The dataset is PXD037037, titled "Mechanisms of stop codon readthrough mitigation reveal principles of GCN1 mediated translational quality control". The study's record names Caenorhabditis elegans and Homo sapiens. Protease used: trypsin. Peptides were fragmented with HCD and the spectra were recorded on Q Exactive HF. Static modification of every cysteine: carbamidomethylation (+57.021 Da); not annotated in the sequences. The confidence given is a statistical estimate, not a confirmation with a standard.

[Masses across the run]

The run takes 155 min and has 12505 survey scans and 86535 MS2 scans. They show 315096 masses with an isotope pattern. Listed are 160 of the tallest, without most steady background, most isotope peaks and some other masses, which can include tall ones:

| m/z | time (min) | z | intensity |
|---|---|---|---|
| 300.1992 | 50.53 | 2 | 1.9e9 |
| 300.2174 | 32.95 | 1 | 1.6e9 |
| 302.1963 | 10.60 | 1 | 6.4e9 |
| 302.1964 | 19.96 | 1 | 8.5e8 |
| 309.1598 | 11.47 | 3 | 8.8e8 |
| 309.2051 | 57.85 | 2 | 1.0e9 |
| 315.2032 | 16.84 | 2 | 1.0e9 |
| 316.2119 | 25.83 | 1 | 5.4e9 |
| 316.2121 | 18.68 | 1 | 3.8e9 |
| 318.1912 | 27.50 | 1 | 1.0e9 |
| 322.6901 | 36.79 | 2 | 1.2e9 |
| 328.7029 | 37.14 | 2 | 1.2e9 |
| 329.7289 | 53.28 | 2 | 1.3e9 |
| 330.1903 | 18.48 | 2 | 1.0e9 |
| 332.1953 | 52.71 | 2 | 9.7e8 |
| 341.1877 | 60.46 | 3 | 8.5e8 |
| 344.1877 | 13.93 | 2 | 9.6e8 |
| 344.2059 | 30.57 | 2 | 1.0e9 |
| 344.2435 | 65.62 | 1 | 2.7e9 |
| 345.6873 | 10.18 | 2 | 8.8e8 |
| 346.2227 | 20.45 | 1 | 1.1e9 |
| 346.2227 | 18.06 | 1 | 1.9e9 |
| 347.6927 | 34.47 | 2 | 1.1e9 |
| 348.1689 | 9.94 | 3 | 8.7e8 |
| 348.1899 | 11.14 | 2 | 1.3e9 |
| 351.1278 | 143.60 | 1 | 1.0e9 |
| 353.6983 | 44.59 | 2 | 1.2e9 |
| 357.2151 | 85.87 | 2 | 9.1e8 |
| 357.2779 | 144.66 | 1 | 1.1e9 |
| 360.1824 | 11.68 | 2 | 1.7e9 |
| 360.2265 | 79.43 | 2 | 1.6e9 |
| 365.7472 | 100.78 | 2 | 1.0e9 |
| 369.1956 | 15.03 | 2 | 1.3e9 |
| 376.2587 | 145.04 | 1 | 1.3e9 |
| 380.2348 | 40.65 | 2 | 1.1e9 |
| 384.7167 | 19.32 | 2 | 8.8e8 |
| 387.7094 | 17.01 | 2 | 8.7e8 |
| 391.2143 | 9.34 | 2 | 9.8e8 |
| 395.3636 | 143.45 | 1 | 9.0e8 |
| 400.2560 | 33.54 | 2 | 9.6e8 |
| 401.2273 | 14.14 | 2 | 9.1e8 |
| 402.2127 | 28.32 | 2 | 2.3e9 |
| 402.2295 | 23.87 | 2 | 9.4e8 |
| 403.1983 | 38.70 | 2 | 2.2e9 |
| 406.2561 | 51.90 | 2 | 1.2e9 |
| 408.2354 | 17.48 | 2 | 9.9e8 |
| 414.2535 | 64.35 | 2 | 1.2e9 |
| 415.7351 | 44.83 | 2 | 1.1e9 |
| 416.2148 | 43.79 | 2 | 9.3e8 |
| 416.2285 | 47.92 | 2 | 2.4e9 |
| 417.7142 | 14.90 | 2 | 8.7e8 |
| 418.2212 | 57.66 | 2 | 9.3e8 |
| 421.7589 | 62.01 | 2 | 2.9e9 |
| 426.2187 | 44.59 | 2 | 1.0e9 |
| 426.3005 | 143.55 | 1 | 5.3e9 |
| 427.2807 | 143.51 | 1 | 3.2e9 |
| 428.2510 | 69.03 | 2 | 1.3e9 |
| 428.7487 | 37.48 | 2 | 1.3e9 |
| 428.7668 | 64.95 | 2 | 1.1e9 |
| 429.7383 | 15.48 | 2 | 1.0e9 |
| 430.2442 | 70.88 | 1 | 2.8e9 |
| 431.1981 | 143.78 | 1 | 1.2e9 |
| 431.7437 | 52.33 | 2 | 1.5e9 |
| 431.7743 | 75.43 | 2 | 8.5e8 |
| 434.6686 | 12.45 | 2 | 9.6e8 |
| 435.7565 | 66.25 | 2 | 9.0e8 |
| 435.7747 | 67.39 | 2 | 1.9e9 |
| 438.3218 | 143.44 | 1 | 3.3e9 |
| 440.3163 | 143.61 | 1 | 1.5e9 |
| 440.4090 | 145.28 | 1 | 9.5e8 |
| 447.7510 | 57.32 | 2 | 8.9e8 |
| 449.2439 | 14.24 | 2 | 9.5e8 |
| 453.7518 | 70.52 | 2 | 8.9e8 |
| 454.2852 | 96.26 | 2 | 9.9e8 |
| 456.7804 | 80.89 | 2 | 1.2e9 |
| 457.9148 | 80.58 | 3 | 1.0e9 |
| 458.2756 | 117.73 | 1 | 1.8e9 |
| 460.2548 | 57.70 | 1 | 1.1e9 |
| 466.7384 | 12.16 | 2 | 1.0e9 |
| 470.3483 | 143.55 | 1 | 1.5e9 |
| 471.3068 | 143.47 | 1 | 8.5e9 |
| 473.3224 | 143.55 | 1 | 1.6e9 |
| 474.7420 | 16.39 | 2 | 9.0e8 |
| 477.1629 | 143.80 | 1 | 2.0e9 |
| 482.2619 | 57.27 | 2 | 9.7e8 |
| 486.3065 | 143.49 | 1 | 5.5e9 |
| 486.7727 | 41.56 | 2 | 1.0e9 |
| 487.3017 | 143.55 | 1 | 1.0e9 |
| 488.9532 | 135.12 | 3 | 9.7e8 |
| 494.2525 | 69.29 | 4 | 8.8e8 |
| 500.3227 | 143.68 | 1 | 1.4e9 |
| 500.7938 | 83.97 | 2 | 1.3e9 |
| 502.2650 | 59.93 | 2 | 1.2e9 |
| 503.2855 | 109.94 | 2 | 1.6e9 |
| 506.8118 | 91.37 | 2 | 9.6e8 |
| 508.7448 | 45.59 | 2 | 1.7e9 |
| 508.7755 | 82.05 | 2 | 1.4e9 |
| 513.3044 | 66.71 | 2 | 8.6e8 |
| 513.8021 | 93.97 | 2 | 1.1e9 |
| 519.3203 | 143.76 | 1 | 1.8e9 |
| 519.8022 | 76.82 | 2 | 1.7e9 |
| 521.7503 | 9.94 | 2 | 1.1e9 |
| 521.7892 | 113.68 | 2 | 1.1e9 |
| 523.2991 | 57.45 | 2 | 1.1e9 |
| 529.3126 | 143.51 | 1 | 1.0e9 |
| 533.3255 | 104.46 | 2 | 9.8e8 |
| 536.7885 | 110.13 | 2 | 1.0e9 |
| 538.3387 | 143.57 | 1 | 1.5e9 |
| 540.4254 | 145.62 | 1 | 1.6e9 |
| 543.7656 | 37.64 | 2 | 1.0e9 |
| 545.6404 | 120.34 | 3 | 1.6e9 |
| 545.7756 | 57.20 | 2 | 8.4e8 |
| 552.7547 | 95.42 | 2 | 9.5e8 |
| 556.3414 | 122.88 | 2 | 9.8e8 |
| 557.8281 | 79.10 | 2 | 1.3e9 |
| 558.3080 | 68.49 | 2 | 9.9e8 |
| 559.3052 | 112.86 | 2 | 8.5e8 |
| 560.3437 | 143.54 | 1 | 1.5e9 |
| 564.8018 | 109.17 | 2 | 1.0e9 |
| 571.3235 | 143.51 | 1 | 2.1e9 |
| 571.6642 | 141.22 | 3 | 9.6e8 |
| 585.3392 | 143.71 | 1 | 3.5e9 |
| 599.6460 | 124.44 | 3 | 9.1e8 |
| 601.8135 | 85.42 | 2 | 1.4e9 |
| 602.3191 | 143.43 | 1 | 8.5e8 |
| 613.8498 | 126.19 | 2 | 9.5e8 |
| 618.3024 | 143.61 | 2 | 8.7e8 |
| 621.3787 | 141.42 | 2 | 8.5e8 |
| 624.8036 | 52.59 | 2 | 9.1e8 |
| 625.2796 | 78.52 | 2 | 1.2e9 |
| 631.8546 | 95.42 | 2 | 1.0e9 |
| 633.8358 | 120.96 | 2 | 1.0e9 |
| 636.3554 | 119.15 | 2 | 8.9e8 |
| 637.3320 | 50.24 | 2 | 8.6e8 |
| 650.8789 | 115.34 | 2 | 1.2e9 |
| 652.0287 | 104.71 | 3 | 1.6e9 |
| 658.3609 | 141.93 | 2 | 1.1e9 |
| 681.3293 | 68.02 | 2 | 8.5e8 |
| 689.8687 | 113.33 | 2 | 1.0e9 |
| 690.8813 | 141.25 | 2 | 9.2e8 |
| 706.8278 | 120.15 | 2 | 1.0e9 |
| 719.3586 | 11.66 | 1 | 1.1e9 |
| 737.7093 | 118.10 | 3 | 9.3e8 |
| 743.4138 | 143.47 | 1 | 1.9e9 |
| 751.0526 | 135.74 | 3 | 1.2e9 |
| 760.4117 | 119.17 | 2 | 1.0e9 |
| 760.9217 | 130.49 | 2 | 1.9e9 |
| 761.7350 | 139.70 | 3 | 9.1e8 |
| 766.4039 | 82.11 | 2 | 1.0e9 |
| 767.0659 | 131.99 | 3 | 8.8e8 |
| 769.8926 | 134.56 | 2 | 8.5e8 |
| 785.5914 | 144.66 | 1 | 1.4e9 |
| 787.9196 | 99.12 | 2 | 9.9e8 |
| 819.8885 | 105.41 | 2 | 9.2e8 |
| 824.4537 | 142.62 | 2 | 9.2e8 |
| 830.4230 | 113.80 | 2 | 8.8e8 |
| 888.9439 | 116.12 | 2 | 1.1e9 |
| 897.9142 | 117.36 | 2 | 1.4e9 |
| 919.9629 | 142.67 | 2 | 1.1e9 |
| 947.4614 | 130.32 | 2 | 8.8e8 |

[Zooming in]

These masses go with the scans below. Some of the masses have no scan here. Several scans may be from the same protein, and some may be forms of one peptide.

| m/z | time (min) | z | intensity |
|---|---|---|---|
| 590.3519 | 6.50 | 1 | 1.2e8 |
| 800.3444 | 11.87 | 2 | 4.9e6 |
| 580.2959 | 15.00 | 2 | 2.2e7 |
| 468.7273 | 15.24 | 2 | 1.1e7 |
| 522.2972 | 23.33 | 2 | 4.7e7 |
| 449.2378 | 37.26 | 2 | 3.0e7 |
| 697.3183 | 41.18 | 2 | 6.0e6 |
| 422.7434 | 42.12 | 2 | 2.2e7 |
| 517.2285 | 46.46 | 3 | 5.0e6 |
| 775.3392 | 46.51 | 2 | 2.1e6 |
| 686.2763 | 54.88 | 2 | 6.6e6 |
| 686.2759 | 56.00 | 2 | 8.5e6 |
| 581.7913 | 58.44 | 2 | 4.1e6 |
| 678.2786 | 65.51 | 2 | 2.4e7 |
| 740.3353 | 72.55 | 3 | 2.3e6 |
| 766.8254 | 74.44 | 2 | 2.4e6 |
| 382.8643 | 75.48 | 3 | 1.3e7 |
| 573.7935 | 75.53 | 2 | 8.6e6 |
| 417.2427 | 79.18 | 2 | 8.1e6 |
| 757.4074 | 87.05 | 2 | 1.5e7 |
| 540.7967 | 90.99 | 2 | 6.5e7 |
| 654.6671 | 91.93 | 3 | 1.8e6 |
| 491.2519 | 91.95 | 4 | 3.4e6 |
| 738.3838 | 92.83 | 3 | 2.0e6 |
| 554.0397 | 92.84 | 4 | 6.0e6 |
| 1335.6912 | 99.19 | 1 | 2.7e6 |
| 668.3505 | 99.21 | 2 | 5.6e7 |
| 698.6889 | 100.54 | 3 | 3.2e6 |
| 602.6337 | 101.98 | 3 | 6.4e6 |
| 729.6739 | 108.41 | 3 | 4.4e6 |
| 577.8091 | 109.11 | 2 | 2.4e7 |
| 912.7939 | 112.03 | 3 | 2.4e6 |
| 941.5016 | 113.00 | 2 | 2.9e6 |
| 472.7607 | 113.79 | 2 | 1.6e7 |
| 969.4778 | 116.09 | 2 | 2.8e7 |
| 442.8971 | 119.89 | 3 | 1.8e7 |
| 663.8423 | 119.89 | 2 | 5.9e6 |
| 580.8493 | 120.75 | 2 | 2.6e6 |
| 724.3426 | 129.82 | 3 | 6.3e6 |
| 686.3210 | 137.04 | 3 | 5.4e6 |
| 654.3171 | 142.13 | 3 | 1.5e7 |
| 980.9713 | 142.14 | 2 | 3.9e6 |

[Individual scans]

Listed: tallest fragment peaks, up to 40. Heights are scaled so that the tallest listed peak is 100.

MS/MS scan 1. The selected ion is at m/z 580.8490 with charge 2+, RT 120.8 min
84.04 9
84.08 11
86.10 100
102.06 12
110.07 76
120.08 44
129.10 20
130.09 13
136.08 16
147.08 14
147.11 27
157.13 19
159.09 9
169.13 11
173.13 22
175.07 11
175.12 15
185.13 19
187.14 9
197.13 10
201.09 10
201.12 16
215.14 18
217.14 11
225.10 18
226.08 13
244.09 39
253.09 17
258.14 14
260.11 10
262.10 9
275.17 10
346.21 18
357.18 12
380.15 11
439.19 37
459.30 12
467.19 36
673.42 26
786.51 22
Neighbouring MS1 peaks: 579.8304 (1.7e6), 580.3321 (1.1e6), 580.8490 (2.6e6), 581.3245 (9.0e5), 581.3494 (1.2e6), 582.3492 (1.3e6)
Match: SSSIITILAQK
Posterior probability: 99%
From: Ig-like and fibronectin type-III domain-containing protein 2 (igdb-2, O18023) (or a close relative)
Annotated peaks:
y1	147.11
y2	275.17
y3	346.21
y4	459.30
y6	673.42
y7	786.51
b2	175.07
b3	262.10
y1-H2O	129.10
y1-NH3	130.09
y2-NH3	258.14
b3-H2O	244.09
b4-H2O	357.18
a2	147.08
immonium Q-NH3	84.04
immonium K-NH3	84.08
immonium L/I	86.10

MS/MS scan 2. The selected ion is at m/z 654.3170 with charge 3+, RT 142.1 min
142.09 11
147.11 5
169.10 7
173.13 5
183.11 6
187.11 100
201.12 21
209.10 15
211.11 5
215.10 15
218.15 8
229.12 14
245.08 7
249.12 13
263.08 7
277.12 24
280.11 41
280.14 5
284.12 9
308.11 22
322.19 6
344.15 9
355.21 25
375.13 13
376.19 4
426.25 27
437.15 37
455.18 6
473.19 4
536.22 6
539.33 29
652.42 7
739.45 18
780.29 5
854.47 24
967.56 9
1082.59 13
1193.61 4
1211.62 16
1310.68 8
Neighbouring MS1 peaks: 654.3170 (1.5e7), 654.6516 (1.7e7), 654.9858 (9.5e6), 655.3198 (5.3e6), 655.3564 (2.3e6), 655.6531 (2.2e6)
Match: DVCFEVEDLDSIIAHAK
Posterior probability: 99%
From: 4-hydroxyphenylpyruvate dioxygenase (hpd-1, Q22633)
Annotated peaks:
y1	147.11
y2	218.15
y3	355.21
y4	426.25
y5	539.33
y6	652.42
y7	739.45
y8	854.47
y9	967.56
y10	1082.59
y11	1211.62
b2	215.10
b3	375.13
y2-NH3	201.12
y11-H2O	1193.61
a2	187.11
int AH	209.10
int EV-H2O	211.11
int EV	229.12
int ED	245.08
int FE-CO	249.12
int FE	277.12
int CF-CO	280.11
int AHA	280.14
int CF	308.11
int IAH	322.19
int VED	344.15
int FEV	376.19
int CFE	437.15
int EVED	473.19
int VCFE	536.22

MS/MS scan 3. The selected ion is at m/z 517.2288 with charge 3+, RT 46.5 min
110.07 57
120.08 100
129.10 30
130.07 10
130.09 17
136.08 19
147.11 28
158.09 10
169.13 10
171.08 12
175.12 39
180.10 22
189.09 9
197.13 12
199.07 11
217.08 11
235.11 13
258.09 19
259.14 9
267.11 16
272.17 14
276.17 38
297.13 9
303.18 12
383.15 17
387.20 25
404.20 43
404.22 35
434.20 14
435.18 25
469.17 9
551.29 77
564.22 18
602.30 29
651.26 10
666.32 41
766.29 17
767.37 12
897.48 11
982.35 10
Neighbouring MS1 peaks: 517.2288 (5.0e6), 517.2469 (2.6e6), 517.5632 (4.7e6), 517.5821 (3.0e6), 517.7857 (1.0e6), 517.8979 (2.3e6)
Match: QWHESDTDFQTR
Posterior probability: 99%
From: TBC1 domain family member 15 (tbc-14, A0A164D380)
Annotated peaks:
y1	175.12
y2	276.17
y3	404.22
y4	551.29
y5	666.32
y6	767.37
y1-NH3	158.09
y2-NH3	259.14
y3-NH3	387.20
b2-H2O	297.13
b3-H2O	434.20
b3-NH3	435.18
b4-NH3	564.22
b5-NH3	651.26
b6-NH3	766.29
b6-H2O^2+	383.15
b8-NH3	982.35
int ES-CO	189.09
int ES-H2O	199.07
int ES	217.08
int HE	267.11
int HESD	469.17
immonium H	110.07
immonium F	120.08

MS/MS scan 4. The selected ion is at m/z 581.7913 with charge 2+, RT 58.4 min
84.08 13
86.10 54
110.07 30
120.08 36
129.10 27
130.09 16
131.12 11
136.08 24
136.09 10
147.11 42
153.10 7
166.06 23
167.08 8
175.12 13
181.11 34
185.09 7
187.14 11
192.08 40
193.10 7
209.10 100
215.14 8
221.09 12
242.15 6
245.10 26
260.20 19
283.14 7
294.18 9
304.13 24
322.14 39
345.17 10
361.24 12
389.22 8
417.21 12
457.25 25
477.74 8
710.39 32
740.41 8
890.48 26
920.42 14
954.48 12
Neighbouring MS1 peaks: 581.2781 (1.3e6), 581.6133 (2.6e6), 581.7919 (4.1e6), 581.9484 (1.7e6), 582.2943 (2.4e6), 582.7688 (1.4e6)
Match: AHPM[+15.9949]PATFFK
Posterior probability: 90%
From: 4-hydroxyphenylpyruvate dioxygenase (hpd-1, Q22633)
Annotated peaks:
y1	147.11
y2	294.18
y6	710.39
y8	954.48
y8^2+	477.74
b2	209.10
y1-H2O	129.10
y1-NH3	130.09
y8-CH4SO	890.48
a2	181.11
int PATF	417.21
immonium K-NH3	84.08
immonium H	110.07
immonium F	120.08

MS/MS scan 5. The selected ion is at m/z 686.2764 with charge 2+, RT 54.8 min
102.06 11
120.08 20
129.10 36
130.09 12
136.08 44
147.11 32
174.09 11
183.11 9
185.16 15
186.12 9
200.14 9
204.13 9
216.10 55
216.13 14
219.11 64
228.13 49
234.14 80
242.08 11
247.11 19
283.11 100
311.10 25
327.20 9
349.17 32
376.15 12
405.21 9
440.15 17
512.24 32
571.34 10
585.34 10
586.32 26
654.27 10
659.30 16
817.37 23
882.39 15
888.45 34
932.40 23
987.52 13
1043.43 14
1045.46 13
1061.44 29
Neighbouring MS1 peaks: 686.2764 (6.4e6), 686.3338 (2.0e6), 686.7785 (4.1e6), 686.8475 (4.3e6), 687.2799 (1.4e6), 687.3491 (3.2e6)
Match: M[+15.9949]YEDGTFYDSK
Posterior probability: 99%
From: Transthyretin-like family protein (ttr-26, Q9XXR5)
Annotated peaks:
y1	147.11
y2	234.14
y3	349.17
y4	512.24
y5	659.30
y7	817.37
y8	932.40
y9	1061.44
b2	311.10
b3	440.15
y1-H2O	129.10
y1-NH3	130.09
y2-H2O	216.13
y9-H2O	1043.43
b2-CH4SO	247.11
b3-CH4SO	376.15
a2	283.11
prec-CH4SO^2+	654.27
immonium E	102.06
immonium F	120.08
immonium Y	136.08
Probable co-eluting peptide: INVYYNEAGSNK, charge 2, m/z 686.33; its peaks: b2 228.13, b3 327.20, y4 405.21, y8 882.39, y9 1045.46

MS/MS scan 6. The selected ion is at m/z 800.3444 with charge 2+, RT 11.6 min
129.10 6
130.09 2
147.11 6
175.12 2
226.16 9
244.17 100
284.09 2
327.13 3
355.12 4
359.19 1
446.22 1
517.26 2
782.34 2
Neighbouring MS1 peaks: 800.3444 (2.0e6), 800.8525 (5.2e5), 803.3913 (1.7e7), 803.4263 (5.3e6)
Match: no reliable match

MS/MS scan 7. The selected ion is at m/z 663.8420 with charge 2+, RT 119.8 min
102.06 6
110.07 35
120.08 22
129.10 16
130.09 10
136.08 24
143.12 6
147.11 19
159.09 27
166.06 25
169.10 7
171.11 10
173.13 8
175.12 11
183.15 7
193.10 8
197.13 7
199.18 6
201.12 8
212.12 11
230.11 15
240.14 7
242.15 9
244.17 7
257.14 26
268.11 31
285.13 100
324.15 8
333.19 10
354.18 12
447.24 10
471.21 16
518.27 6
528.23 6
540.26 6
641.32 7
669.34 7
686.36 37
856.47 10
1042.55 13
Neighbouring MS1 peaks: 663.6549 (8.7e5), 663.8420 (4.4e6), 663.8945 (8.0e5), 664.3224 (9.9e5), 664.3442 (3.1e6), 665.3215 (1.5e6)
Match: FHWGIPAANWK
Posterior probability: 99%
From: CUB_2 domain-containing protein (C34H4.2, O45143)
Annotated peaks:
y1	147.11
y2	333.19
y3	447.24
y4	518.27
y6	686.36
y8	856.47
y9	1042.55
b2	285.13
b3	471.21
b4	528.23
b5	641.32
y1-H2O	129.10
y1-NH3	130.09
y6-NH3	669.34
a2	257.14
int GI-CO	143.12
int PA	169.10
int GI	171.11
int PAA	240.14
int HW	324.15
int PAAN	354.18
int PAANW	540.26
immonium H	110.07
immonium F	120.08
immonium W	159.09

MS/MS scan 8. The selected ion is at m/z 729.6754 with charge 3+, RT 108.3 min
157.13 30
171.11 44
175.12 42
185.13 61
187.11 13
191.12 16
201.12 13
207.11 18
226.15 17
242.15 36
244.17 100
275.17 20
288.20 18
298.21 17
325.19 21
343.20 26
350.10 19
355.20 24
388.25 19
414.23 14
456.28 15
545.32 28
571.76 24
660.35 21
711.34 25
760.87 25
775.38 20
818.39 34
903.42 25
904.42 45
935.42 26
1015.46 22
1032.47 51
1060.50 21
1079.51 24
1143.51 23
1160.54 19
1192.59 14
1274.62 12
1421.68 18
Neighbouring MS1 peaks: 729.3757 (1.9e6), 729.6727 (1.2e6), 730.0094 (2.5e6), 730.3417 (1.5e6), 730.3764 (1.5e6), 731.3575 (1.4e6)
Match: VAFSM[+15.9949]DVNDLSSFRNDEPK
Posterior probability: 99%
From: TBC1 domain family member 15 (tbc-14, A0A164D380)
Annotated peaks:
y2	244.17
y3^2+	187.11
y9	1079.51
y10	1192.59
y12	1421.68
y12^2+	711.34
y13^2+	760.87
y14^2+	818.39
y16^2+	935.42
b2	171.11
y2-H2O	226.15
y3-H2O	355.20
y16-CH4SO^2+	903.42
int SM[+15.9949]D	350.10

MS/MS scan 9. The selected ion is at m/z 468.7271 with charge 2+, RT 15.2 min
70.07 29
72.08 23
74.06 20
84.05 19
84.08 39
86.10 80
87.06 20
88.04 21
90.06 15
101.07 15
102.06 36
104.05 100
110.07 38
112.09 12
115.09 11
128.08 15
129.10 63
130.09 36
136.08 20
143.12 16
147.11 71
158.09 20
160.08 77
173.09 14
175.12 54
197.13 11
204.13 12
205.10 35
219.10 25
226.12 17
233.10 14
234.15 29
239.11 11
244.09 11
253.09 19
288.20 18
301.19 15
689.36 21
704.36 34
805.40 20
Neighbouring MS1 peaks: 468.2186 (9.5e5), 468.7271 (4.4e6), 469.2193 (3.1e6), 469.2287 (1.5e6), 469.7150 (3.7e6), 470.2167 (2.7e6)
Match: MTSNENLK
Posterior probability: 90%
From: CUB_2 domain-containing protein (C34H4.2, O45143)
Annotated peaks:
y1	147.11
y6	704.36
y7	805.40
b2	233.10
y1-H2O	129.10
y1-NH3	130.09
a2	205.10
immonium T	74.06
immonium E-H2O	84.05
immonium K-NH3	84.08
immonium L/I	86.10
immonium N	87.06
immonium E	102.06
immonium M	104.05

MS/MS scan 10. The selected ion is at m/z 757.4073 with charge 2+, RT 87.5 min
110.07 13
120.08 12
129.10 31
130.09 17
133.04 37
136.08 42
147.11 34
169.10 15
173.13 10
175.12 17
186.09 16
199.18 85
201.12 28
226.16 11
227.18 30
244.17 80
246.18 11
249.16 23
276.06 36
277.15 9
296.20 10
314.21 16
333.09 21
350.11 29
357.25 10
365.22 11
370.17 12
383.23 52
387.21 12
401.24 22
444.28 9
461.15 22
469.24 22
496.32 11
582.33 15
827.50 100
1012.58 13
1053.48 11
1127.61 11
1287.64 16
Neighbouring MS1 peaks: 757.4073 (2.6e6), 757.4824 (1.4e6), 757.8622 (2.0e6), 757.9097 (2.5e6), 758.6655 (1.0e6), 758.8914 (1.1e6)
Match: LICN[+0.9840]GQPASNVLVK
Posterior probability: 90%
From: Transthyretin-like family protein (ttr-26, Q9XXR5)
Annotated peaks:
y1	147.11
y2	246.18
y8	827.50
y10	1012.58
y11	1127.61
y12	1287.64
b2	227.18
b3	387.21
y1-H2O	129.10
y1-NH3	130.09
a2	199.18
int CN[+0.9840]G	333.09
int PASN	370.17
int CN[+0.9840]GQ	461.15
int PASNV	469.24
int PASNVL	582.33
immonium C(cam)	133.04

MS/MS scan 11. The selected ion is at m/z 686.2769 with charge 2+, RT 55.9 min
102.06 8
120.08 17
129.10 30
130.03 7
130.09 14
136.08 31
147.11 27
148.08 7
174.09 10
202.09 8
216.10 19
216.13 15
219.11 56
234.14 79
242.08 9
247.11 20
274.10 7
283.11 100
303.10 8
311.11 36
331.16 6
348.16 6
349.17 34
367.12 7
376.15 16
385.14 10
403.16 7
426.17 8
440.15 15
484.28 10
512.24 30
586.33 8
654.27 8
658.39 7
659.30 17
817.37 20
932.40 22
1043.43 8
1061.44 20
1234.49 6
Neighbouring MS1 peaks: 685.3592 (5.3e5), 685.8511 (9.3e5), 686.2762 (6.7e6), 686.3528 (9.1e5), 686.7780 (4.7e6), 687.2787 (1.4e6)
The same precursor as scan 5. The peaks in common include that scan's y1, y2, y3, y4, y5, y7, y8 and y9.
Match: M[+15.9949]YEDGTFYDSK
Posterior probability: 99%
From: Transthyretin-like family protein (ttr-26, Q9XXR5)
Annotated peaks:
y1	147.11
y2	234.14
y3	349.17
y4	512.24
y5	659.30
y7	817.37
y8	932.40
y9	1061.44
b2	311.11
b3	440.15
y1-H2O	129.10
y1-NH3	130.09
y2-H2O	216.13
y3-H2O	331.16
y9-H2O	1043.43
b2-CH4SO	247.11
b3-CH4SO	376.15
a2	283.11
prec-CH4SO^2+	654.27
int DGT	274.10
int FYD	426.17
immonium E	102.06
immonium F	120.08
immonium Y	136.08

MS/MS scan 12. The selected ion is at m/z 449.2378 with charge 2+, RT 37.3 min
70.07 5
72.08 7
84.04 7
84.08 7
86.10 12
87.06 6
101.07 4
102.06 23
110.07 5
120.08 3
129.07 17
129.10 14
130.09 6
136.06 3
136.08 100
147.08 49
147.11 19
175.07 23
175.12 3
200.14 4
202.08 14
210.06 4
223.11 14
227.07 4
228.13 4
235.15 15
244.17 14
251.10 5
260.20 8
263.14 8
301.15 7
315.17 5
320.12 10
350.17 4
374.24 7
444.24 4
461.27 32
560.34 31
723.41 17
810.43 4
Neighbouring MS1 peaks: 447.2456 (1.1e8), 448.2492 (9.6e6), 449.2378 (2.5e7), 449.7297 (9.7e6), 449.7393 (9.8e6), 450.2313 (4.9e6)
Match: SSYVSNLK
Posterior probability: 99%
From: CUB_2 domain-containing protein (C34H4.2, O45143)
Annotated peaks:
y1	147.11
y2	260.20
y3	374.24
y4	461.27
y5	560.34
y6	723.41
y7	810.43
b2	175.07
y1-H2O	129.10
y1-NH3	130.09
y4-NH3	444.24
b3-H2O	320.12
a2	147.08
int NL-CO	200.14
int SN	202.08
int SY-CO	223.11
int NL	228.13
int YV-CO	235.15
int SY	251.10
int YV	263.14
int VSN	301.15
int SNL	315.17
int SYV	350.17
immonium V	72.08
immonium K-NH3	84.08
immonium L/I	86.10
immonium N	87.06
immonium Y	136.08

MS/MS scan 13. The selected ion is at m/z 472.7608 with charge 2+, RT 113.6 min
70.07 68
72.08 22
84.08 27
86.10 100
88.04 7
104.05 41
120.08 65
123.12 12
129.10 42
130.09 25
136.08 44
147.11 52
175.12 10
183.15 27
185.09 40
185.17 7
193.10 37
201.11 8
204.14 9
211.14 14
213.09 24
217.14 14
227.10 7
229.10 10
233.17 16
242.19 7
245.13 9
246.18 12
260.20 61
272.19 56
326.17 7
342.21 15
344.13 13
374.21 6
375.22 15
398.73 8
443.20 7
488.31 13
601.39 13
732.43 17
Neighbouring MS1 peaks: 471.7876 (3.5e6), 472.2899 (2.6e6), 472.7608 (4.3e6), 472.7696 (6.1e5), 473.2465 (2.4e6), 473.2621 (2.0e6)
Match: DPMILDLK
Posterior probability: 99%
From: CUB_2 domain-containing protein (C34H4.2, O45143)
Annotated peaks:
y1	147.11
y2	260.20
y3	375.22
y4	488.31
y5	601.39
y6	732.43
b2	213.09
b3	344.13
y1-H2O	129.10
y1-NH3	130.09
y2-H2O	242.19
a1	88.04
a2	185.09
int MI-CO	217.14
int MI	245.13
immonium P	70.07
immonium K-NH3	84.08
immonium L/I	86.10
immonium M	104.05

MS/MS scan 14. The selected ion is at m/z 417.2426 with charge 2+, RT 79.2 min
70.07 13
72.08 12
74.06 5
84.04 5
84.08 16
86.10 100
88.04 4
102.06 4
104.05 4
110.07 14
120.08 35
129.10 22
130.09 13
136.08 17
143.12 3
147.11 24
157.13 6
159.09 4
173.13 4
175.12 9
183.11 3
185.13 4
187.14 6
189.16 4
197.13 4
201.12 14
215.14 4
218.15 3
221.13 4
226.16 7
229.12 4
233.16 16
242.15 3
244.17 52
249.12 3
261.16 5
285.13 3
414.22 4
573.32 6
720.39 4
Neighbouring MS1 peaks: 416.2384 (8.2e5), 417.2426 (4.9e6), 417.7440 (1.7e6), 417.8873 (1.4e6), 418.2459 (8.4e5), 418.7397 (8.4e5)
Match: IFTLDPK
Posterior probability: 85%
Competing matches: LTDFLPK 10%
More than one peptide fits the precursor and some of the fragments.
From: Transthyretin-like family protein (ttr-21, O17776)
Annotated peaks (first sequence):
y1	147.11
y2	244.17
y5	573.32
y6	720.39
b2	261.16
y1-H2O	129.10
y1-NH3	130.09
y2-H2O	226.16
a2	233.16
int TL-CO	187.14
int TL-H2O	197.13
int LD-CO	201.12
int TL	215.14
int FT-CO	221.13
int LD	229.12
int FT	249.12
immonium P	70.07
immonium T	74.06
immonium K-NH3	84.08
immonium L/I	86.10
immonium D	88.04
immonium F	120.08

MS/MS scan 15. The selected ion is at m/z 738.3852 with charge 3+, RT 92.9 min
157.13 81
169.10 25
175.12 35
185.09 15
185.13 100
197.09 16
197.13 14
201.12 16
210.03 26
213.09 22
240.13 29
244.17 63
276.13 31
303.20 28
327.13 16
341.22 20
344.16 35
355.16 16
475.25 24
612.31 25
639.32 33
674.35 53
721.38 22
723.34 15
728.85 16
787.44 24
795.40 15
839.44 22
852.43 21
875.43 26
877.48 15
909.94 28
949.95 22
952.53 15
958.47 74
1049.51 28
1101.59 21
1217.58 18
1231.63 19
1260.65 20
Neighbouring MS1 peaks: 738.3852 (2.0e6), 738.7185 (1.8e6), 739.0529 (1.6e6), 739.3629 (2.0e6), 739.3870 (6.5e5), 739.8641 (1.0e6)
Match: ALLPDNSELGNHLVQHGDGVK
Posterior probability: 99%
From: 4-hydroxyphenylpyruvate dioxygenase (hpd-1, Q22633)
Annotated peaks:
y3	303.20
y5	475.25
y6	612.31
y8	839.44
y9	952.53
y12	1260.65
y15^2+	795.40
y16^2+	852.43
y17^2+	909.94
y18^2+	958.47
y18^3+	639.32
b2	185.13
y7-NH3	723.34
y18-NH3^2+	949.95
a2	157.13
int PD-CO	185.09
int PD	213.09
int PDN	327.13
int LVQ	341.22

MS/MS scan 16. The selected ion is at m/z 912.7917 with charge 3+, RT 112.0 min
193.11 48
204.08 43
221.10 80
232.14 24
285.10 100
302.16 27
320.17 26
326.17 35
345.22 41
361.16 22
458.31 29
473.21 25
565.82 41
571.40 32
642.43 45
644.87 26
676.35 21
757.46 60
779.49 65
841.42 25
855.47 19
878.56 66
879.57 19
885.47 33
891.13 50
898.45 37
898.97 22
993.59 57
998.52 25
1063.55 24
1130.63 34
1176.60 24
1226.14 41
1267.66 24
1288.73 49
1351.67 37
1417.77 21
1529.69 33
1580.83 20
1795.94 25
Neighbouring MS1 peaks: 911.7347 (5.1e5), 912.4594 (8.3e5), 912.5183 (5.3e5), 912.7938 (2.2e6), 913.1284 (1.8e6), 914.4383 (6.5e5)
Match: HM[+15.9949]VNLETVNTYEGTHDVHALILGR via the M+1 peak
Posterior probability: 95%
Competing matches: H[+15.9949]MVNLETVNTYEGTHDVHALILGR via the M+1 peak 5%
The fragments leave the site open.
From: Probable glutaryl-CoA dehydrogenase, mitochondrial (F54D5.7, Q20772)
Annotated peaks (first sequence):
y2	232.14
y3	345.22
y4	458.31
y5	571.40
y6	642.43
y7	779.49
y8	878.56
y9	993.59
y10	1130.63
y10^2+	565.82
y12	1288.73
y12^2+	644.87
y13	1417.77
y14	1580.83
y16	1795.94
y16^2+	898.45
y18^2+	998.52
y21^2+	1176.60
y22^2+	1226.14
b2	285.10
b2-CH4SO	221.10
b3-CH4SO	320.17
b6-CH4SO	676.35
prec-CH4SO^3+	891.13
int M[+15.9949]VN	361.16

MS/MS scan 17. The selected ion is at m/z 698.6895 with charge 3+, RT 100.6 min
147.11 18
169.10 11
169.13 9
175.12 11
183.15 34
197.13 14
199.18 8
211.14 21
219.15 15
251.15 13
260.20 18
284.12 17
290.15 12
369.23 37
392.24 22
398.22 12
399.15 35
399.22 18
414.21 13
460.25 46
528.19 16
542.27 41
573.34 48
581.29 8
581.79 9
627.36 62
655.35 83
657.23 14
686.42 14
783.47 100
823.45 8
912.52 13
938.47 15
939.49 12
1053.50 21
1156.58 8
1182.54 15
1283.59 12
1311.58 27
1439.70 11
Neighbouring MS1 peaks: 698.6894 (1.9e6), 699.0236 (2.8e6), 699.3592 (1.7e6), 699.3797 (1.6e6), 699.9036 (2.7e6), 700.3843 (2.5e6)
Match: RGAEQIPADDEEPIIGIRD
Posterior probability: 99%
From: Systemic RNA interference defective protein 5 (sid-5, Q19443)
Annotated peaks:
y2	290.15
y4	460.25
y5	573.34
y6	686.42
y7	783.47
y7^2+	392.24
y8	912.52
y10	1156.58
y13	1439.70
b4	414.21
b5	542.27
b6	655.35
b8	823.45
b9	938.47
b10	1053.50
b11	1182.54
b12	1311.58
a6	627.36
a12	1283.59
int PA	169.10
int IP-CO	183.15
int IP	211.14
int PAD	284.12
int PADD	399.15
int PADDE	528.19

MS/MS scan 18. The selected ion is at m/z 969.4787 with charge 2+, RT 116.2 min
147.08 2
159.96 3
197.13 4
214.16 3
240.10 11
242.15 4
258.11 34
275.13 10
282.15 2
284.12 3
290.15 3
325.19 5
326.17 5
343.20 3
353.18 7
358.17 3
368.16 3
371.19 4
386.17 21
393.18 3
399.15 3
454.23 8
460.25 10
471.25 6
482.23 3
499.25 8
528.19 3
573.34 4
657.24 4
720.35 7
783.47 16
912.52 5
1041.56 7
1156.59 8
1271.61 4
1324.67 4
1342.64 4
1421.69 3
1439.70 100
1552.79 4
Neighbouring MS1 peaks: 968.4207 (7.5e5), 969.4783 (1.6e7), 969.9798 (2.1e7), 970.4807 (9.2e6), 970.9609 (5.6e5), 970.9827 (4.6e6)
Relative to scan 17, the neutral mass is about 156.10 Da lighter. The peaks in common include scan 17's y2, y4, y5, y7, y8, y10 and y13. Shifted by that mass: that scan's b4 to 258.11 (b3 here), b5 to 386.17 (b4 here), b6 to 499.25 (b5 here).
Match: GAEQIPADDEEPIIGIRD
Posterior probability: 99%
From: Systemic RNA interference defective protein 5 (sid-5, Q19443)
Annotated peaks:
y2	290.15
y4	460.25
y5	573.34
y7	783.47
y8	912.52
y9	1041.56
y10	1156.59
y11	1271.61
y12	1342.64
y13	1439.70
y13^2+	720.35
y14	1552.79
b3	258.11
b4	386.17
b5	499.25
y13-H2O	1421.69
b3-H2O	240.10
b4-H2O	368.16
b5-NH3	482.23
a4	358.17
a5	471.25
int QI-CO	214.16
int QI	242.15
int PAD	284.12
int EQI-H2O	353.18
int EQI	371.19
int PADD	399.15
int PADDE	528.19
int PADDEE	657.24

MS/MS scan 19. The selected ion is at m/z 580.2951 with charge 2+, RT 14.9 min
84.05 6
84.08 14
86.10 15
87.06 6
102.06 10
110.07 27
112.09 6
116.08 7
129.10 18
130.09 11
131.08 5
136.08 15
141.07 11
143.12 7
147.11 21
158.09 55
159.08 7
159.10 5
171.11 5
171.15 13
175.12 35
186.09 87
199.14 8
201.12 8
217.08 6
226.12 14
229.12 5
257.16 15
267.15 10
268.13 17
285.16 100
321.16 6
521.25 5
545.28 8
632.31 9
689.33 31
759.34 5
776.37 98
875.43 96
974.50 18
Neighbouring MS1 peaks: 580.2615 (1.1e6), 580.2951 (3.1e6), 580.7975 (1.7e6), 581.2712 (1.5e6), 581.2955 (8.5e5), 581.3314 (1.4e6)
Match: NAVVSGSGQNAR
Posterior probability: 99%
From: Transthyretin-like family protein (ttr-26, Q9XXR5)
Annotated peaks:
y1	175.12
y5	545.28
y6	632.31
y7	689.33
y8	776.37
y9	875.43
y10	974.50
b2	186.09
b3	285.16
y8-NH3	759.34
b3-H2O	267.15
b3-NH3	268.13
a1	87.06
a2	158.09
a3	257.16
int AV-CO	143.12
int AV	171.11
int VV-CO	171.15
int VV	199.14
immonium Q-NH3	84.05
immonium R-NH3	112.09

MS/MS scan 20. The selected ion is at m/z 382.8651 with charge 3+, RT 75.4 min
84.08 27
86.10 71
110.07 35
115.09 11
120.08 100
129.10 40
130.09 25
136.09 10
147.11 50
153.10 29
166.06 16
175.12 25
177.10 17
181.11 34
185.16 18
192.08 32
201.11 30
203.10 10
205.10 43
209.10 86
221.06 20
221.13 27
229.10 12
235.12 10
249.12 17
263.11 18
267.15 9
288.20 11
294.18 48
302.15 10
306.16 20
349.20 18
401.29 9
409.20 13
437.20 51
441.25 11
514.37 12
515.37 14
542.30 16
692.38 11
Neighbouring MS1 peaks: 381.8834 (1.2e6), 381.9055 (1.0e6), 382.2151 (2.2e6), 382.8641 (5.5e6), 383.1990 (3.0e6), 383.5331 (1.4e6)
Compared with scan 4, this peptide measures about 15.99 Da lighter. Shared peaks include that scan's b2, y1 and y2.
Match: AHPMPATFFK
Posterior probability: 99%
From: 4-hydroxyphenylpyruvate dioxygenase (hpd-1, Q22633)
Annotated peaks:
y1	147.11
y2	294.18
y3	441.25
y3^2+	221.13
y4	542.30
b2	209.10
b3	306.16
b4	437.20
y1-H2O	129.10
y1-NH3	130.09
y6-H2O	692.38
a2	181.11
a4	409.20
int PM-CO	201.11
int PM	229.10
int HP	235.12
int TF	249.12
immonium K-NH3	84.08
immonium H	110.07
immonium F	120.08

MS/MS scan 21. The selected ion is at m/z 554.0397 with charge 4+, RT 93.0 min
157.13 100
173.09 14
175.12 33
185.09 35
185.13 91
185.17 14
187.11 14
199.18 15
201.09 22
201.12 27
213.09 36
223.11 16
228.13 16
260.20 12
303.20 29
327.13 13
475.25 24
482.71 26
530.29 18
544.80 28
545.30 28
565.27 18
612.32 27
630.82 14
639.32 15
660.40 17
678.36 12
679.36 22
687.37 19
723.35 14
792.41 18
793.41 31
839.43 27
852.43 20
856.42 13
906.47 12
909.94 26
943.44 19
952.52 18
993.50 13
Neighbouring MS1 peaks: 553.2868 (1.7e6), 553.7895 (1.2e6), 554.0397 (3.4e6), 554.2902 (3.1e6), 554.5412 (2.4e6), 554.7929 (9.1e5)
The same neutral mass as scan 15, in a different charge state and at about the same time. The peaks in common include that scan's y3, y5, y6, y8, y9, y16^2+, y17^2+ and y18^3+.
Match: ALLPDNSELGNHLVQHGDGVK
Posterior probability: 99%
From: 4-hydroxyphenylpyruvate dioxygenase (hpd-1, Q22633)
Annotated peaks:
y3	303.20
y5	475.25
y6	612.32
y8	839.43
y9	952.52
y10^2+	545.30
y12^2+	630.82
y13^2+	687.37
y16^2+	852.43
y17^2+	909.94
y18^3+	639.32
b2	185.13
y7-NH3	723.35
y13-H2O^2+	678.36
b10-NH3	993.50
b15-H2O^2+	792.41
a2	157.13
int PD-CO	185.09
int PD	213.09
int VQ	228.13
int PDN	327.13

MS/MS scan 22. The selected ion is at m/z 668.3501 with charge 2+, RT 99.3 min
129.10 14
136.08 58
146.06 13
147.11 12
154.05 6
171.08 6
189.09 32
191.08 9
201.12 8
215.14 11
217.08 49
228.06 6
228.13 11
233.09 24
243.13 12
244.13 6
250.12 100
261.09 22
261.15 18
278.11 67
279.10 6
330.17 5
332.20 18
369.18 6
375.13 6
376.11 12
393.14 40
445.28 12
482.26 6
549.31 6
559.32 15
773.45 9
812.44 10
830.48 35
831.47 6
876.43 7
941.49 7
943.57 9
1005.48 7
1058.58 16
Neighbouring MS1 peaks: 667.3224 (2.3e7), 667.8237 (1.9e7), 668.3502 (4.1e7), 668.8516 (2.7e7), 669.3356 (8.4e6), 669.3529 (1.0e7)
Match: NYDIGTINLANK
Posterior probability: 98%
From: Transthyretin-like family protein (ttr-26, Q9XXR5)
Annotated peaks:
y1	147.11
y2	261.15
y3	332.20
y4	445.28
y5	559.32
y7	773.45
y8	830.48
y9	943.57
y10	1058.58
b2	278.11
b3	393.14
y1-H2O	129.10
y2-NH3	244.13
b2-NH3	261.09
b3-H2O	375.13
b3-NH3	376.11
a2	250.12
int TI	215.14
int IN	228.13
int YD	279.10
immonium Y	136.08

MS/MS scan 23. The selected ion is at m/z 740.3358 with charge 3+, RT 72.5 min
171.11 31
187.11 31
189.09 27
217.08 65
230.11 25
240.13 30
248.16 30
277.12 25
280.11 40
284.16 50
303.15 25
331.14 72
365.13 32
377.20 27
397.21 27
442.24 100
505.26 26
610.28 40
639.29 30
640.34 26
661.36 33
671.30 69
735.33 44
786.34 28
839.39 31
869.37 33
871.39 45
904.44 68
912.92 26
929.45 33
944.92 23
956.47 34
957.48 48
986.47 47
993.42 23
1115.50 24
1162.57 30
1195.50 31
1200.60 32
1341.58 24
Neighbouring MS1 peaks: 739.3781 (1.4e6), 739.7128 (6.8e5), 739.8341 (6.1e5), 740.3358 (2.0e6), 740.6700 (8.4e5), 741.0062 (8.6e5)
Match: IGCFGLTEPNHGSNPGGM[+15.9949]ETK
Posterior probability: 90%
From: Probable glutaryl-CoA dehydrogenase, mitochondrial (F54D5.7, Q20772)
Annotated peaks:
y2	248.16
y3	377.20
y7	735.33
y10	993.42
y13	1341.58
y13^2+	671.30
y15^2+	786.34
y17^2+	871.39
y18^2+	944.92
b2	171.11
b3	331.14
y13-CH4SO^2+	639.29
y17-CH4SO^2+	839.39
a3	303.15
int GCF	365.13

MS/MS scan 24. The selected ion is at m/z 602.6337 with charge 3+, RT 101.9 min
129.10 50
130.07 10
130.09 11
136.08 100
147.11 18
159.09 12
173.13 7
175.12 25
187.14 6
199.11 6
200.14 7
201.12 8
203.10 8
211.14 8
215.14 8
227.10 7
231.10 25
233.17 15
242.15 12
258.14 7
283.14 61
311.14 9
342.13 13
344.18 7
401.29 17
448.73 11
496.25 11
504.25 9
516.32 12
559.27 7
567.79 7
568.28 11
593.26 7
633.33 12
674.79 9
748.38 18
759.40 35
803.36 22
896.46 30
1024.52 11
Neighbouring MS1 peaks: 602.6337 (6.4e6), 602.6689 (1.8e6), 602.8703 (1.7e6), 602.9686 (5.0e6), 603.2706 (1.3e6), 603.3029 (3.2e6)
Match: FYTELQQHGADDLLR
Posterior probability: 99%
From: Probable actin-related protein 2/3 complex subunit 2 (arx-4, Q8WTM6)
Annotated peaks:
y1	175.12
y3	401.29
y4	516.32
y7	759.40
y8	896.46
y8^2+	448.73
y9	1024.52
y11^2+	633.33
y13^2+	748.38
b2	311.14
y9-NH3^2+	504.25
y10-H2O^2+	567.79
y10-NH3^2+	568.28
a2	283.14
int TE-CO	203.10
int TE	231.10
int LQ	242.15
int TEL	344.18
immonium Y	136.08

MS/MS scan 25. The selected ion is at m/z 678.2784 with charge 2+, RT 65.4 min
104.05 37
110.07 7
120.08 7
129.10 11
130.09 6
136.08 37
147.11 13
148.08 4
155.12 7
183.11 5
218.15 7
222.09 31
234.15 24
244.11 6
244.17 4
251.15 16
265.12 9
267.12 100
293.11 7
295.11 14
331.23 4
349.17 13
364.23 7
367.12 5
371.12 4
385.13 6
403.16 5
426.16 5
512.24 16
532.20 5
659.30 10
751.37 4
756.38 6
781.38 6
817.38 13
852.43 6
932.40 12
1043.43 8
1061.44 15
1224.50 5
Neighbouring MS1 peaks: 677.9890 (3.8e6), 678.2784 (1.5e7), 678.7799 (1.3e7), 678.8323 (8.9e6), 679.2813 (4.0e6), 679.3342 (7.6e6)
Against scan 5, this peptide measures about 16.00 Da lighter. The peaks in common include scan 5's y1, y2, y3, y4, y5, y7, y8 and y9. Moved by the same mass: scan 5's b2 to 295.11.
Match: MYEDGTFYDSK
Posterior probability: 99%
From: Transthyretin-like family protein (ttr-26, Q9XXR5)
Annotated peaks:
y1	147.11
y2	234.15
y3	349.17
y4	512.24
y5	659.30
y7	817.38
y8	932.40
y9	1061.44
y10	1224.50
b2	295.11
y1-H2O	129.10
y1-NH3	130.09
y9-H2O	1043.43
a2	267.12
int YE-CO	265.12
int YE	293.11
int FYD	426.16
immonium M	104.05
immonium F	120.08
immonium Y	136.08

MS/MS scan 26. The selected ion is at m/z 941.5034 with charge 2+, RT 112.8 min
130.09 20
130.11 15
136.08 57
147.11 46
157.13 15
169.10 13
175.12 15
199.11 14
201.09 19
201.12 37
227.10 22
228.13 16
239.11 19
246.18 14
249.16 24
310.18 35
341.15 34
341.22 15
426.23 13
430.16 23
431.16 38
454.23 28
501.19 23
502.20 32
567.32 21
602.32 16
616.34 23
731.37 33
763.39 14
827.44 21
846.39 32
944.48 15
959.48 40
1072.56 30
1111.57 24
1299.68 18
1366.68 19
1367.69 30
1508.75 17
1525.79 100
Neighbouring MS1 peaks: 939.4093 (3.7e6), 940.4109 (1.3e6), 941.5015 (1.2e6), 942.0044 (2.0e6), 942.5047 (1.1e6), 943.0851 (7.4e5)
Match: DLKPENLLLDEQNNVK
Posterior probability: 99%
From: 5'-AMP-activated protein kinase catalytic subunit alpha-2 (aak-2, Q95ZQ4)
Annotated peaks:
y1	147.11
y2	246.18
y5	602.32
y6	731.37
y7	846.39
y8	959.48
y9	1072.56
y11	1299.68
y13	1525.79
y13^2+	763.39
y14^2+	827.44
y1-NH3	130.09
y13-NH3	1508.75
b10-H2O^2+	567.32
a2	201.12
int PE-CO	199.11
int PE	227.10
int NL	228.13
int PEN	341.15
int NLL	341.22
int PENL	454.23

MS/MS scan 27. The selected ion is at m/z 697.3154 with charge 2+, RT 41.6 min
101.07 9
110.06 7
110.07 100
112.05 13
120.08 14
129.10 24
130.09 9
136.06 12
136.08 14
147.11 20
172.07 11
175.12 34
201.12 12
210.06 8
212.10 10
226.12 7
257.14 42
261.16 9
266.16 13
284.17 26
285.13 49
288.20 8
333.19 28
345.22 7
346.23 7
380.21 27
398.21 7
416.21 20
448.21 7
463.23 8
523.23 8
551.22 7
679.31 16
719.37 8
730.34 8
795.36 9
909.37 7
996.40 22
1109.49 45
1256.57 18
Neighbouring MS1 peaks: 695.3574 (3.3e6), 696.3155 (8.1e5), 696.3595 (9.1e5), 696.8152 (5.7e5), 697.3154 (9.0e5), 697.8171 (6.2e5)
Match: HFLSCATEDGTR
Posterior probability: 99%
From: Ig-like and fibronectin type-III domain-containing protein 2 (igdb-2, O18023)
Annotated peaks:
y1	175.12
y3	333.19
y4	448.21
y8	909.37
y9	996.40
y10	1109.49
y11	1256.57
b2	285.13
b3	398.21
b3-H2O	380.21
a2	257.14
int LS	201.12
immonium H	110.07
immonium F	120.08

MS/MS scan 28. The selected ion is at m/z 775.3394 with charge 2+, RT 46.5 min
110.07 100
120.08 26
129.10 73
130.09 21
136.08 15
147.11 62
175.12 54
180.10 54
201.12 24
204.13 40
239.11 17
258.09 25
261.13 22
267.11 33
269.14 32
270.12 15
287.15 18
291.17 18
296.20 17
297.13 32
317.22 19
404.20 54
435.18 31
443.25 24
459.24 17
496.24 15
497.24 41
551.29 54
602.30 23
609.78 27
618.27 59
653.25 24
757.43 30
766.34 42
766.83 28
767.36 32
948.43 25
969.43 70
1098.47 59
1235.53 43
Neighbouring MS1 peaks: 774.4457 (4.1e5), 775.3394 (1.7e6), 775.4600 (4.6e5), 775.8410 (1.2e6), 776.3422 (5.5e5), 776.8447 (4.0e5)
The same neutral mass as scan 3, in a different charge state and at about the same time. Recurring here: scan 3's y1, y4 and y6.
Match: QWHESDTDFQTR
Posterior probability: 99%
From: TBC1 domain family member 15 (tbc-14, A0A164D380)
Annotated peaks:
y1	175.12
y4	551.29
y6	767.36
y8	969.43
y9	1098.47
y10	1235.53
y10^2+	618.27
b2-H2O	297.13
b3-NH3	435.18
a2	287.15
prec-H2O^2+	766.34
prec-NH3^2+	766.83
int HE-CO	239.11
int HE	267.11
immonium H	110.07
immonium F	120.08

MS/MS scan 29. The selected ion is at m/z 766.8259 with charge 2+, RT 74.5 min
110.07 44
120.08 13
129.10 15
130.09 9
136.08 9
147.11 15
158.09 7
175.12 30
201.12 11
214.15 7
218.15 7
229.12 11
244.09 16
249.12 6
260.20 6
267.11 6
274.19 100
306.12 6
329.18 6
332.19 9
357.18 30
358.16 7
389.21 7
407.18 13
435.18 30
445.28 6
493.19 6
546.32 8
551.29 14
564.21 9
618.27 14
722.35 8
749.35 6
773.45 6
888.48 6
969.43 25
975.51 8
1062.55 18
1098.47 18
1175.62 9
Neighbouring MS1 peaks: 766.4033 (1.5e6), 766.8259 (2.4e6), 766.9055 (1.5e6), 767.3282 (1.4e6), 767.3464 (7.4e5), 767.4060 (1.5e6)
Compared with scan 28, the neutral mass is about 17.03 Da lighter. Recurring here: that scan's y1, y4, y8, y9 and y10^2+.
Match: [-17.0265]-QWHESDTDFQTR
Posterior probability: 90%
From: TBC1 domain family member 15 (tbc-14, A0A164D380)
Annotated peaks:
y1	175.12
y4	551.29
y8	969.43
y9	1098.47
y10^2+	618.27
b3	435.18
y1-NH3	158.09
a3	407.18
immonium H	110.07
immonium F	120.08

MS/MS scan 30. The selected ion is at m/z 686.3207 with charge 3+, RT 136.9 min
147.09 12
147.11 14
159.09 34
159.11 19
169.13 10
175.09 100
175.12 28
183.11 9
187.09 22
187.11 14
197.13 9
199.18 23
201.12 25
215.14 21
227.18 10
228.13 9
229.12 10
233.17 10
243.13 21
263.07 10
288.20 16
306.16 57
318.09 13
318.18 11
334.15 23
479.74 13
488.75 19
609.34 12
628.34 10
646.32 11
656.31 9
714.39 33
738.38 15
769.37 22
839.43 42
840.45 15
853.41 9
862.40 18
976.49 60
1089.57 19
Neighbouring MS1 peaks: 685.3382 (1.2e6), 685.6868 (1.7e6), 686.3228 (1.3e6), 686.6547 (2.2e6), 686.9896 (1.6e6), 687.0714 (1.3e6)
Match: FWSVDDSMIHTEYSALR
Posterior probability: 99%
From: 4-hydroxyphenylpyruvate dioxygenase (hpd-1, Q22633)
Annotated peaks:
y1	175.12
y2	288.20
y5	609.34
y6	738.38
y7	839.43
y8	976.49
y8^2+	488.75
y9	1089.57
y15^2+	862.40
b2	334.15
y8-H2O^2+	479.74
y15-H2O^2+	853.41
a2	306.16
int SV-CO	159.11
int SV	187.11
int DDS	318.09
immonium W	159.09

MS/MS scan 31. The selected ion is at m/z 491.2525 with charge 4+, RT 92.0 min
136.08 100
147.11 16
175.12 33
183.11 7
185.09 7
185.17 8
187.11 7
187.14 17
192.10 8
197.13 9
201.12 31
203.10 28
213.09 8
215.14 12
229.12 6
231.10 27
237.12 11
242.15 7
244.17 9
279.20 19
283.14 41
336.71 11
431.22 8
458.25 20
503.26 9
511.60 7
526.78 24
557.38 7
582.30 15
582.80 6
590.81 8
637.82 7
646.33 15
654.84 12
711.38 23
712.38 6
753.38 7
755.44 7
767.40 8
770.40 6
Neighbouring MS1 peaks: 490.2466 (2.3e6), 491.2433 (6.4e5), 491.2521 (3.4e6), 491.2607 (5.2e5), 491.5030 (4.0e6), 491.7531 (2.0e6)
Against scan 24, this peptide measures about 156.10 Da heavier. Shared peaks include that scan's y1. Shifted by that mass, divided by the ion's charge: scan 24's y8^2+ to 526.78 (y9^2+ here), y11^2+ to 711.38 (y12^2+ here).
Match: FYTELQQHGADDLLRR
Posterior probability: 99%
From: Probable actin-related protein 2/3 complex subunit 2 (arx-4, Q8WTM6)
Annotated peaks:
y1	175.12
y4^2+	279.20
y5^2+	336.71
y8^2+	458.25
y9^2+	526.78
y10^2+	590.81
y11^2+	654.84
y12^2+	711.38
y10-NH3^2+	582.30
y11-NH3^2+	646.33
y13-NH3^2+	767.40
a2	283.14
int DL-CO	201.12
int TE-CO	203.10
int TE-H2O	213.09
int DL	229.12
int TE	231.10
int LQ	242.15
immonium Y	136.08

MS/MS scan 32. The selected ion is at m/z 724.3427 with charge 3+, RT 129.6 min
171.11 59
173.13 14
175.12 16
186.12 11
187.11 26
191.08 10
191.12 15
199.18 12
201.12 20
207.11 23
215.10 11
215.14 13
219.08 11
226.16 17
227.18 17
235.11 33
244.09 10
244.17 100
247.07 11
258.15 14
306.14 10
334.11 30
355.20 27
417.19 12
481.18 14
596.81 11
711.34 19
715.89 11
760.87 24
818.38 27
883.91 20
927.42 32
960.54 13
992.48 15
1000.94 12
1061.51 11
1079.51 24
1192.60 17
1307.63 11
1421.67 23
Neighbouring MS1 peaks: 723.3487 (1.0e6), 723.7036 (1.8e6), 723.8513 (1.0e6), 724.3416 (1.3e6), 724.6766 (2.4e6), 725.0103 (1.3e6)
Relative to scan 8, the neutral mass is about 16.00 Da lighter. Recurring here: scan 8's y2, y3^2+, y9, y10, y12, y12^2+, y13^2+ and y14^2+. Moved by the same mass, divided by the ion's charge: that scan's y16^2+ to 927.42.
Match: VAFSMDVNDLSSFRNDEPK
Posterior probability: 99%
From: TBC1 domain family member 15 (tbc-14, A0A164D380)
Annotated peaks:
y2	244.17
y3^2+	187.11
y8	992.48
y9	1079.51
y10	1192.60
y10^2+	596.81
y11	1307.63
y12	1421.67
y12^2+	711.34
y13^2+	760.87
y14^2+	818.38
y15^2+	883.91
y16^2+	927.42
b2	171.11
y2-H2O	226.16
y3-H2O	355.20
int LS-CO	173.13
int SM-CO	191.08
int LS	201.12
int FS-CO	207.11
int DV	215.10
int SM	219.08
int FS	235.11
int MD	247.07
int AFS	306.14
int SMD	334.11
int FSMD	481.18

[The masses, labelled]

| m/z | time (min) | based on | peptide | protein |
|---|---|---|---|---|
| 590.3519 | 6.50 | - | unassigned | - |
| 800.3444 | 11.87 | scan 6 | unassigned | - |
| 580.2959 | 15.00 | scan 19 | NAVVSGSGQNAR | ttr-26 |
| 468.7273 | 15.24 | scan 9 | MTSNENLK | C34H4.2 |
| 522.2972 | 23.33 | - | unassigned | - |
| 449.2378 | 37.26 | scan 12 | SSYVSNLK | C34H4.2 |
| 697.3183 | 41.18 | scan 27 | HFLSCATEDGTR | igdb-2 |
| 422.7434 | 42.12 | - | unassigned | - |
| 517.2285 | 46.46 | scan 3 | QWHESDTDFQTR | tbc-14 |
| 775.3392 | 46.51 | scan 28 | QWHESDTDFQTR | tbc-14 |
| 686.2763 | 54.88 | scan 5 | M[+15.9949]YEDGTFYDSK | ttr-26 |
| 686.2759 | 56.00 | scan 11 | M[+15.9949]YEDGTFYDSK | ttr-26 |
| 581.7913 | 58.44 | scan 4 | AHPM[+15.9949]PATFFK | hpd-1 |
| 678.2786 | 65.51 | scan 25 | MYEDGTFYDSK | ttr-26 |
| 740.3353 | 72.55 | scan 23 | IGCFGLTEPNHGSNPGGM[+15.9949]ETK | F54D5.7 |
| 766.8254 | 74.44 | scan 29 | [-17.0265]-QWHESDTDFQTR | tbc-14 |
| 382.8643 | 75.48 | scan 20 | AHPMPATFFK | hpd-1 |
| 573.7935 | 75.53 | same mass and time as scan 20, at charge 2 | AHPMPATFFK | hpd-1 |
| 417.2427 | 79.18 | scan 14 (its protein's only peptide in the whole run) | IFTLDPK | ttr-21 (rests on one peptide) |
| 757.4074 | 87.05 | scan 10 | LICN[+0.9840]GQPASNVLVK | ttr-26 |
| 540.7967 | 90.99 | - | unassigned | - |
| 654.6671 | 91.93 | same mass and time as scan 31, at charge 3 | FYTELQQHGADDLLRR | arx-4 |
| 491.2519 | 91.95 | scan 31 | FYTELQQHGADDLLRR | arx-4 |
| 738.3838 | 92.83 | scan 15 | ALLPDNSELGNHLVQHGDGVK | hpd-1 |
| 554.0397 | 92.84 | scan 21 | ALLPDNSELGNHLVQHGDGVK | hpd-1 |
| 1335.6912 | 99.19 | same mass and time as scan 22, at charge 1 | NYDIGTINLANK | ttr-26 |
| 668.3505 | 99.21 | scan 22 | NYDIGTINLANK | ttr-26 |
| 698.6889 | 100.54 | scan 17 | RGAEQIPADDEEPIIGIRD | sid-5 |
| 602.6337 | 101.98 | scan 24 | FYTELQQHGADDLLR | arx-4 |
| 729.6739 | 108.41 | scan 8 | VAFSM[+15.9949]DVNDLSSFRNDEPK | tbc-14 |
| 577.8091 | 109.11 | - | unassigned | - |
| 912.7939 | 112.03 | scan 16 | HM[+15.9949]VNLETVNTYEGTHDVHALILGR via the M+1 peak (site uncertain) | F54D5.7 |
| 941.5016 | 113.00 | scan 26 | DLKPENLLLDEQNNVK | aak-2 |
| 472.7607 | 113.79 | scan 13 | DPMILDLK | C34H4.2 |
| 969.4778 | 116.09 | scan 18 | GAEQIPADDEEPIIGIRD | sid-5 |
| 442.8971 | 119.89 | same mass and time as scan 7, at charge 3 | FHWGIPAANWK | C34H4.2 |
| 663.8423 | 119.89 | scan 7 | FHWGIPAANWK | C34H4.2 |
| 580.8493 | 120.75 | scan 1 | SSSIITILAQK | igdb-2 (or a close relative) |
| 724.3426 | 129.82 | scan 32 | VAFSMDVNDLSSFRNDEPK | tbc-14 |
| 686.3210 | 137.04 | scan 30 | FWSVDDSMIHTEYSALR | hpd-1 |
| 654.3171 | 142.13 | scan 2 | DVCFEVEDLDSIIAHAK | hpd-1 |
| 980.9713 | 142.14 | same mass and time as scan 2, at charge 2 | DVCFEVEDLDSIIAHAK | hpd-1 |

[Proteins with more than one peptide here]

- Scans 1 and 27: 2 peptides of Ig-like and fibronectin type-III domain-containing protein 2 (igdb-2, O18023). These scans cover residues 225-236 and 1009-1019 of its 1526 residues. 1 of the peptides could also come from a close relative.
- Scans 2, 4, 15, 20, 21 and 30: 4 peptides of 4-hydroxyphenylpyruvate dioxygenase (hpd-1, Q22633). These scans cover residues 73-110, 161-170 and 208-224 of its 393 residues.
- Scans 3, 8, 28, 29 and 32: 2 peptides of TBC1 domain family member 15 (tbc-14, A0A164D380). These scans cover residues 110-128 and 341-352 of its 630 residues.
- Scans 5, 10, 11, 19, 22 and 25: 4 peptides of Transthyretin-like family protein (ttr-26, Q9XXR5). These scans cover residues 36-60 and 111-134 of its 144 residues.
- Scans 7, 9, 12 and 13: 4 peptides of CUB_2 domain-containing protein (C34H4.2, O45143). These scans cover residues 20-27 and 158-184 of its 449 residues.
- Scans 16 and 23: 2 peptides of Probable glutaryl-CoA dehydrogenase, mitochondrial (F54D5.7, Q20772). These scans cover residues 146-166 and 377-400 of its 409 residues.
- Scans 17 and 18: 2 peptides of Systemic RNA interference defective protein 5 (sid-5, Q19443). These scans cover residues 49-67 of its 67 residues.
- Scans 24 and 31: 2 peptides of Probable actin-related protein 2/3 complex subunit 2 (arx-4, Q8WTM6). These scans cover residues 63-78 of its 301 residues.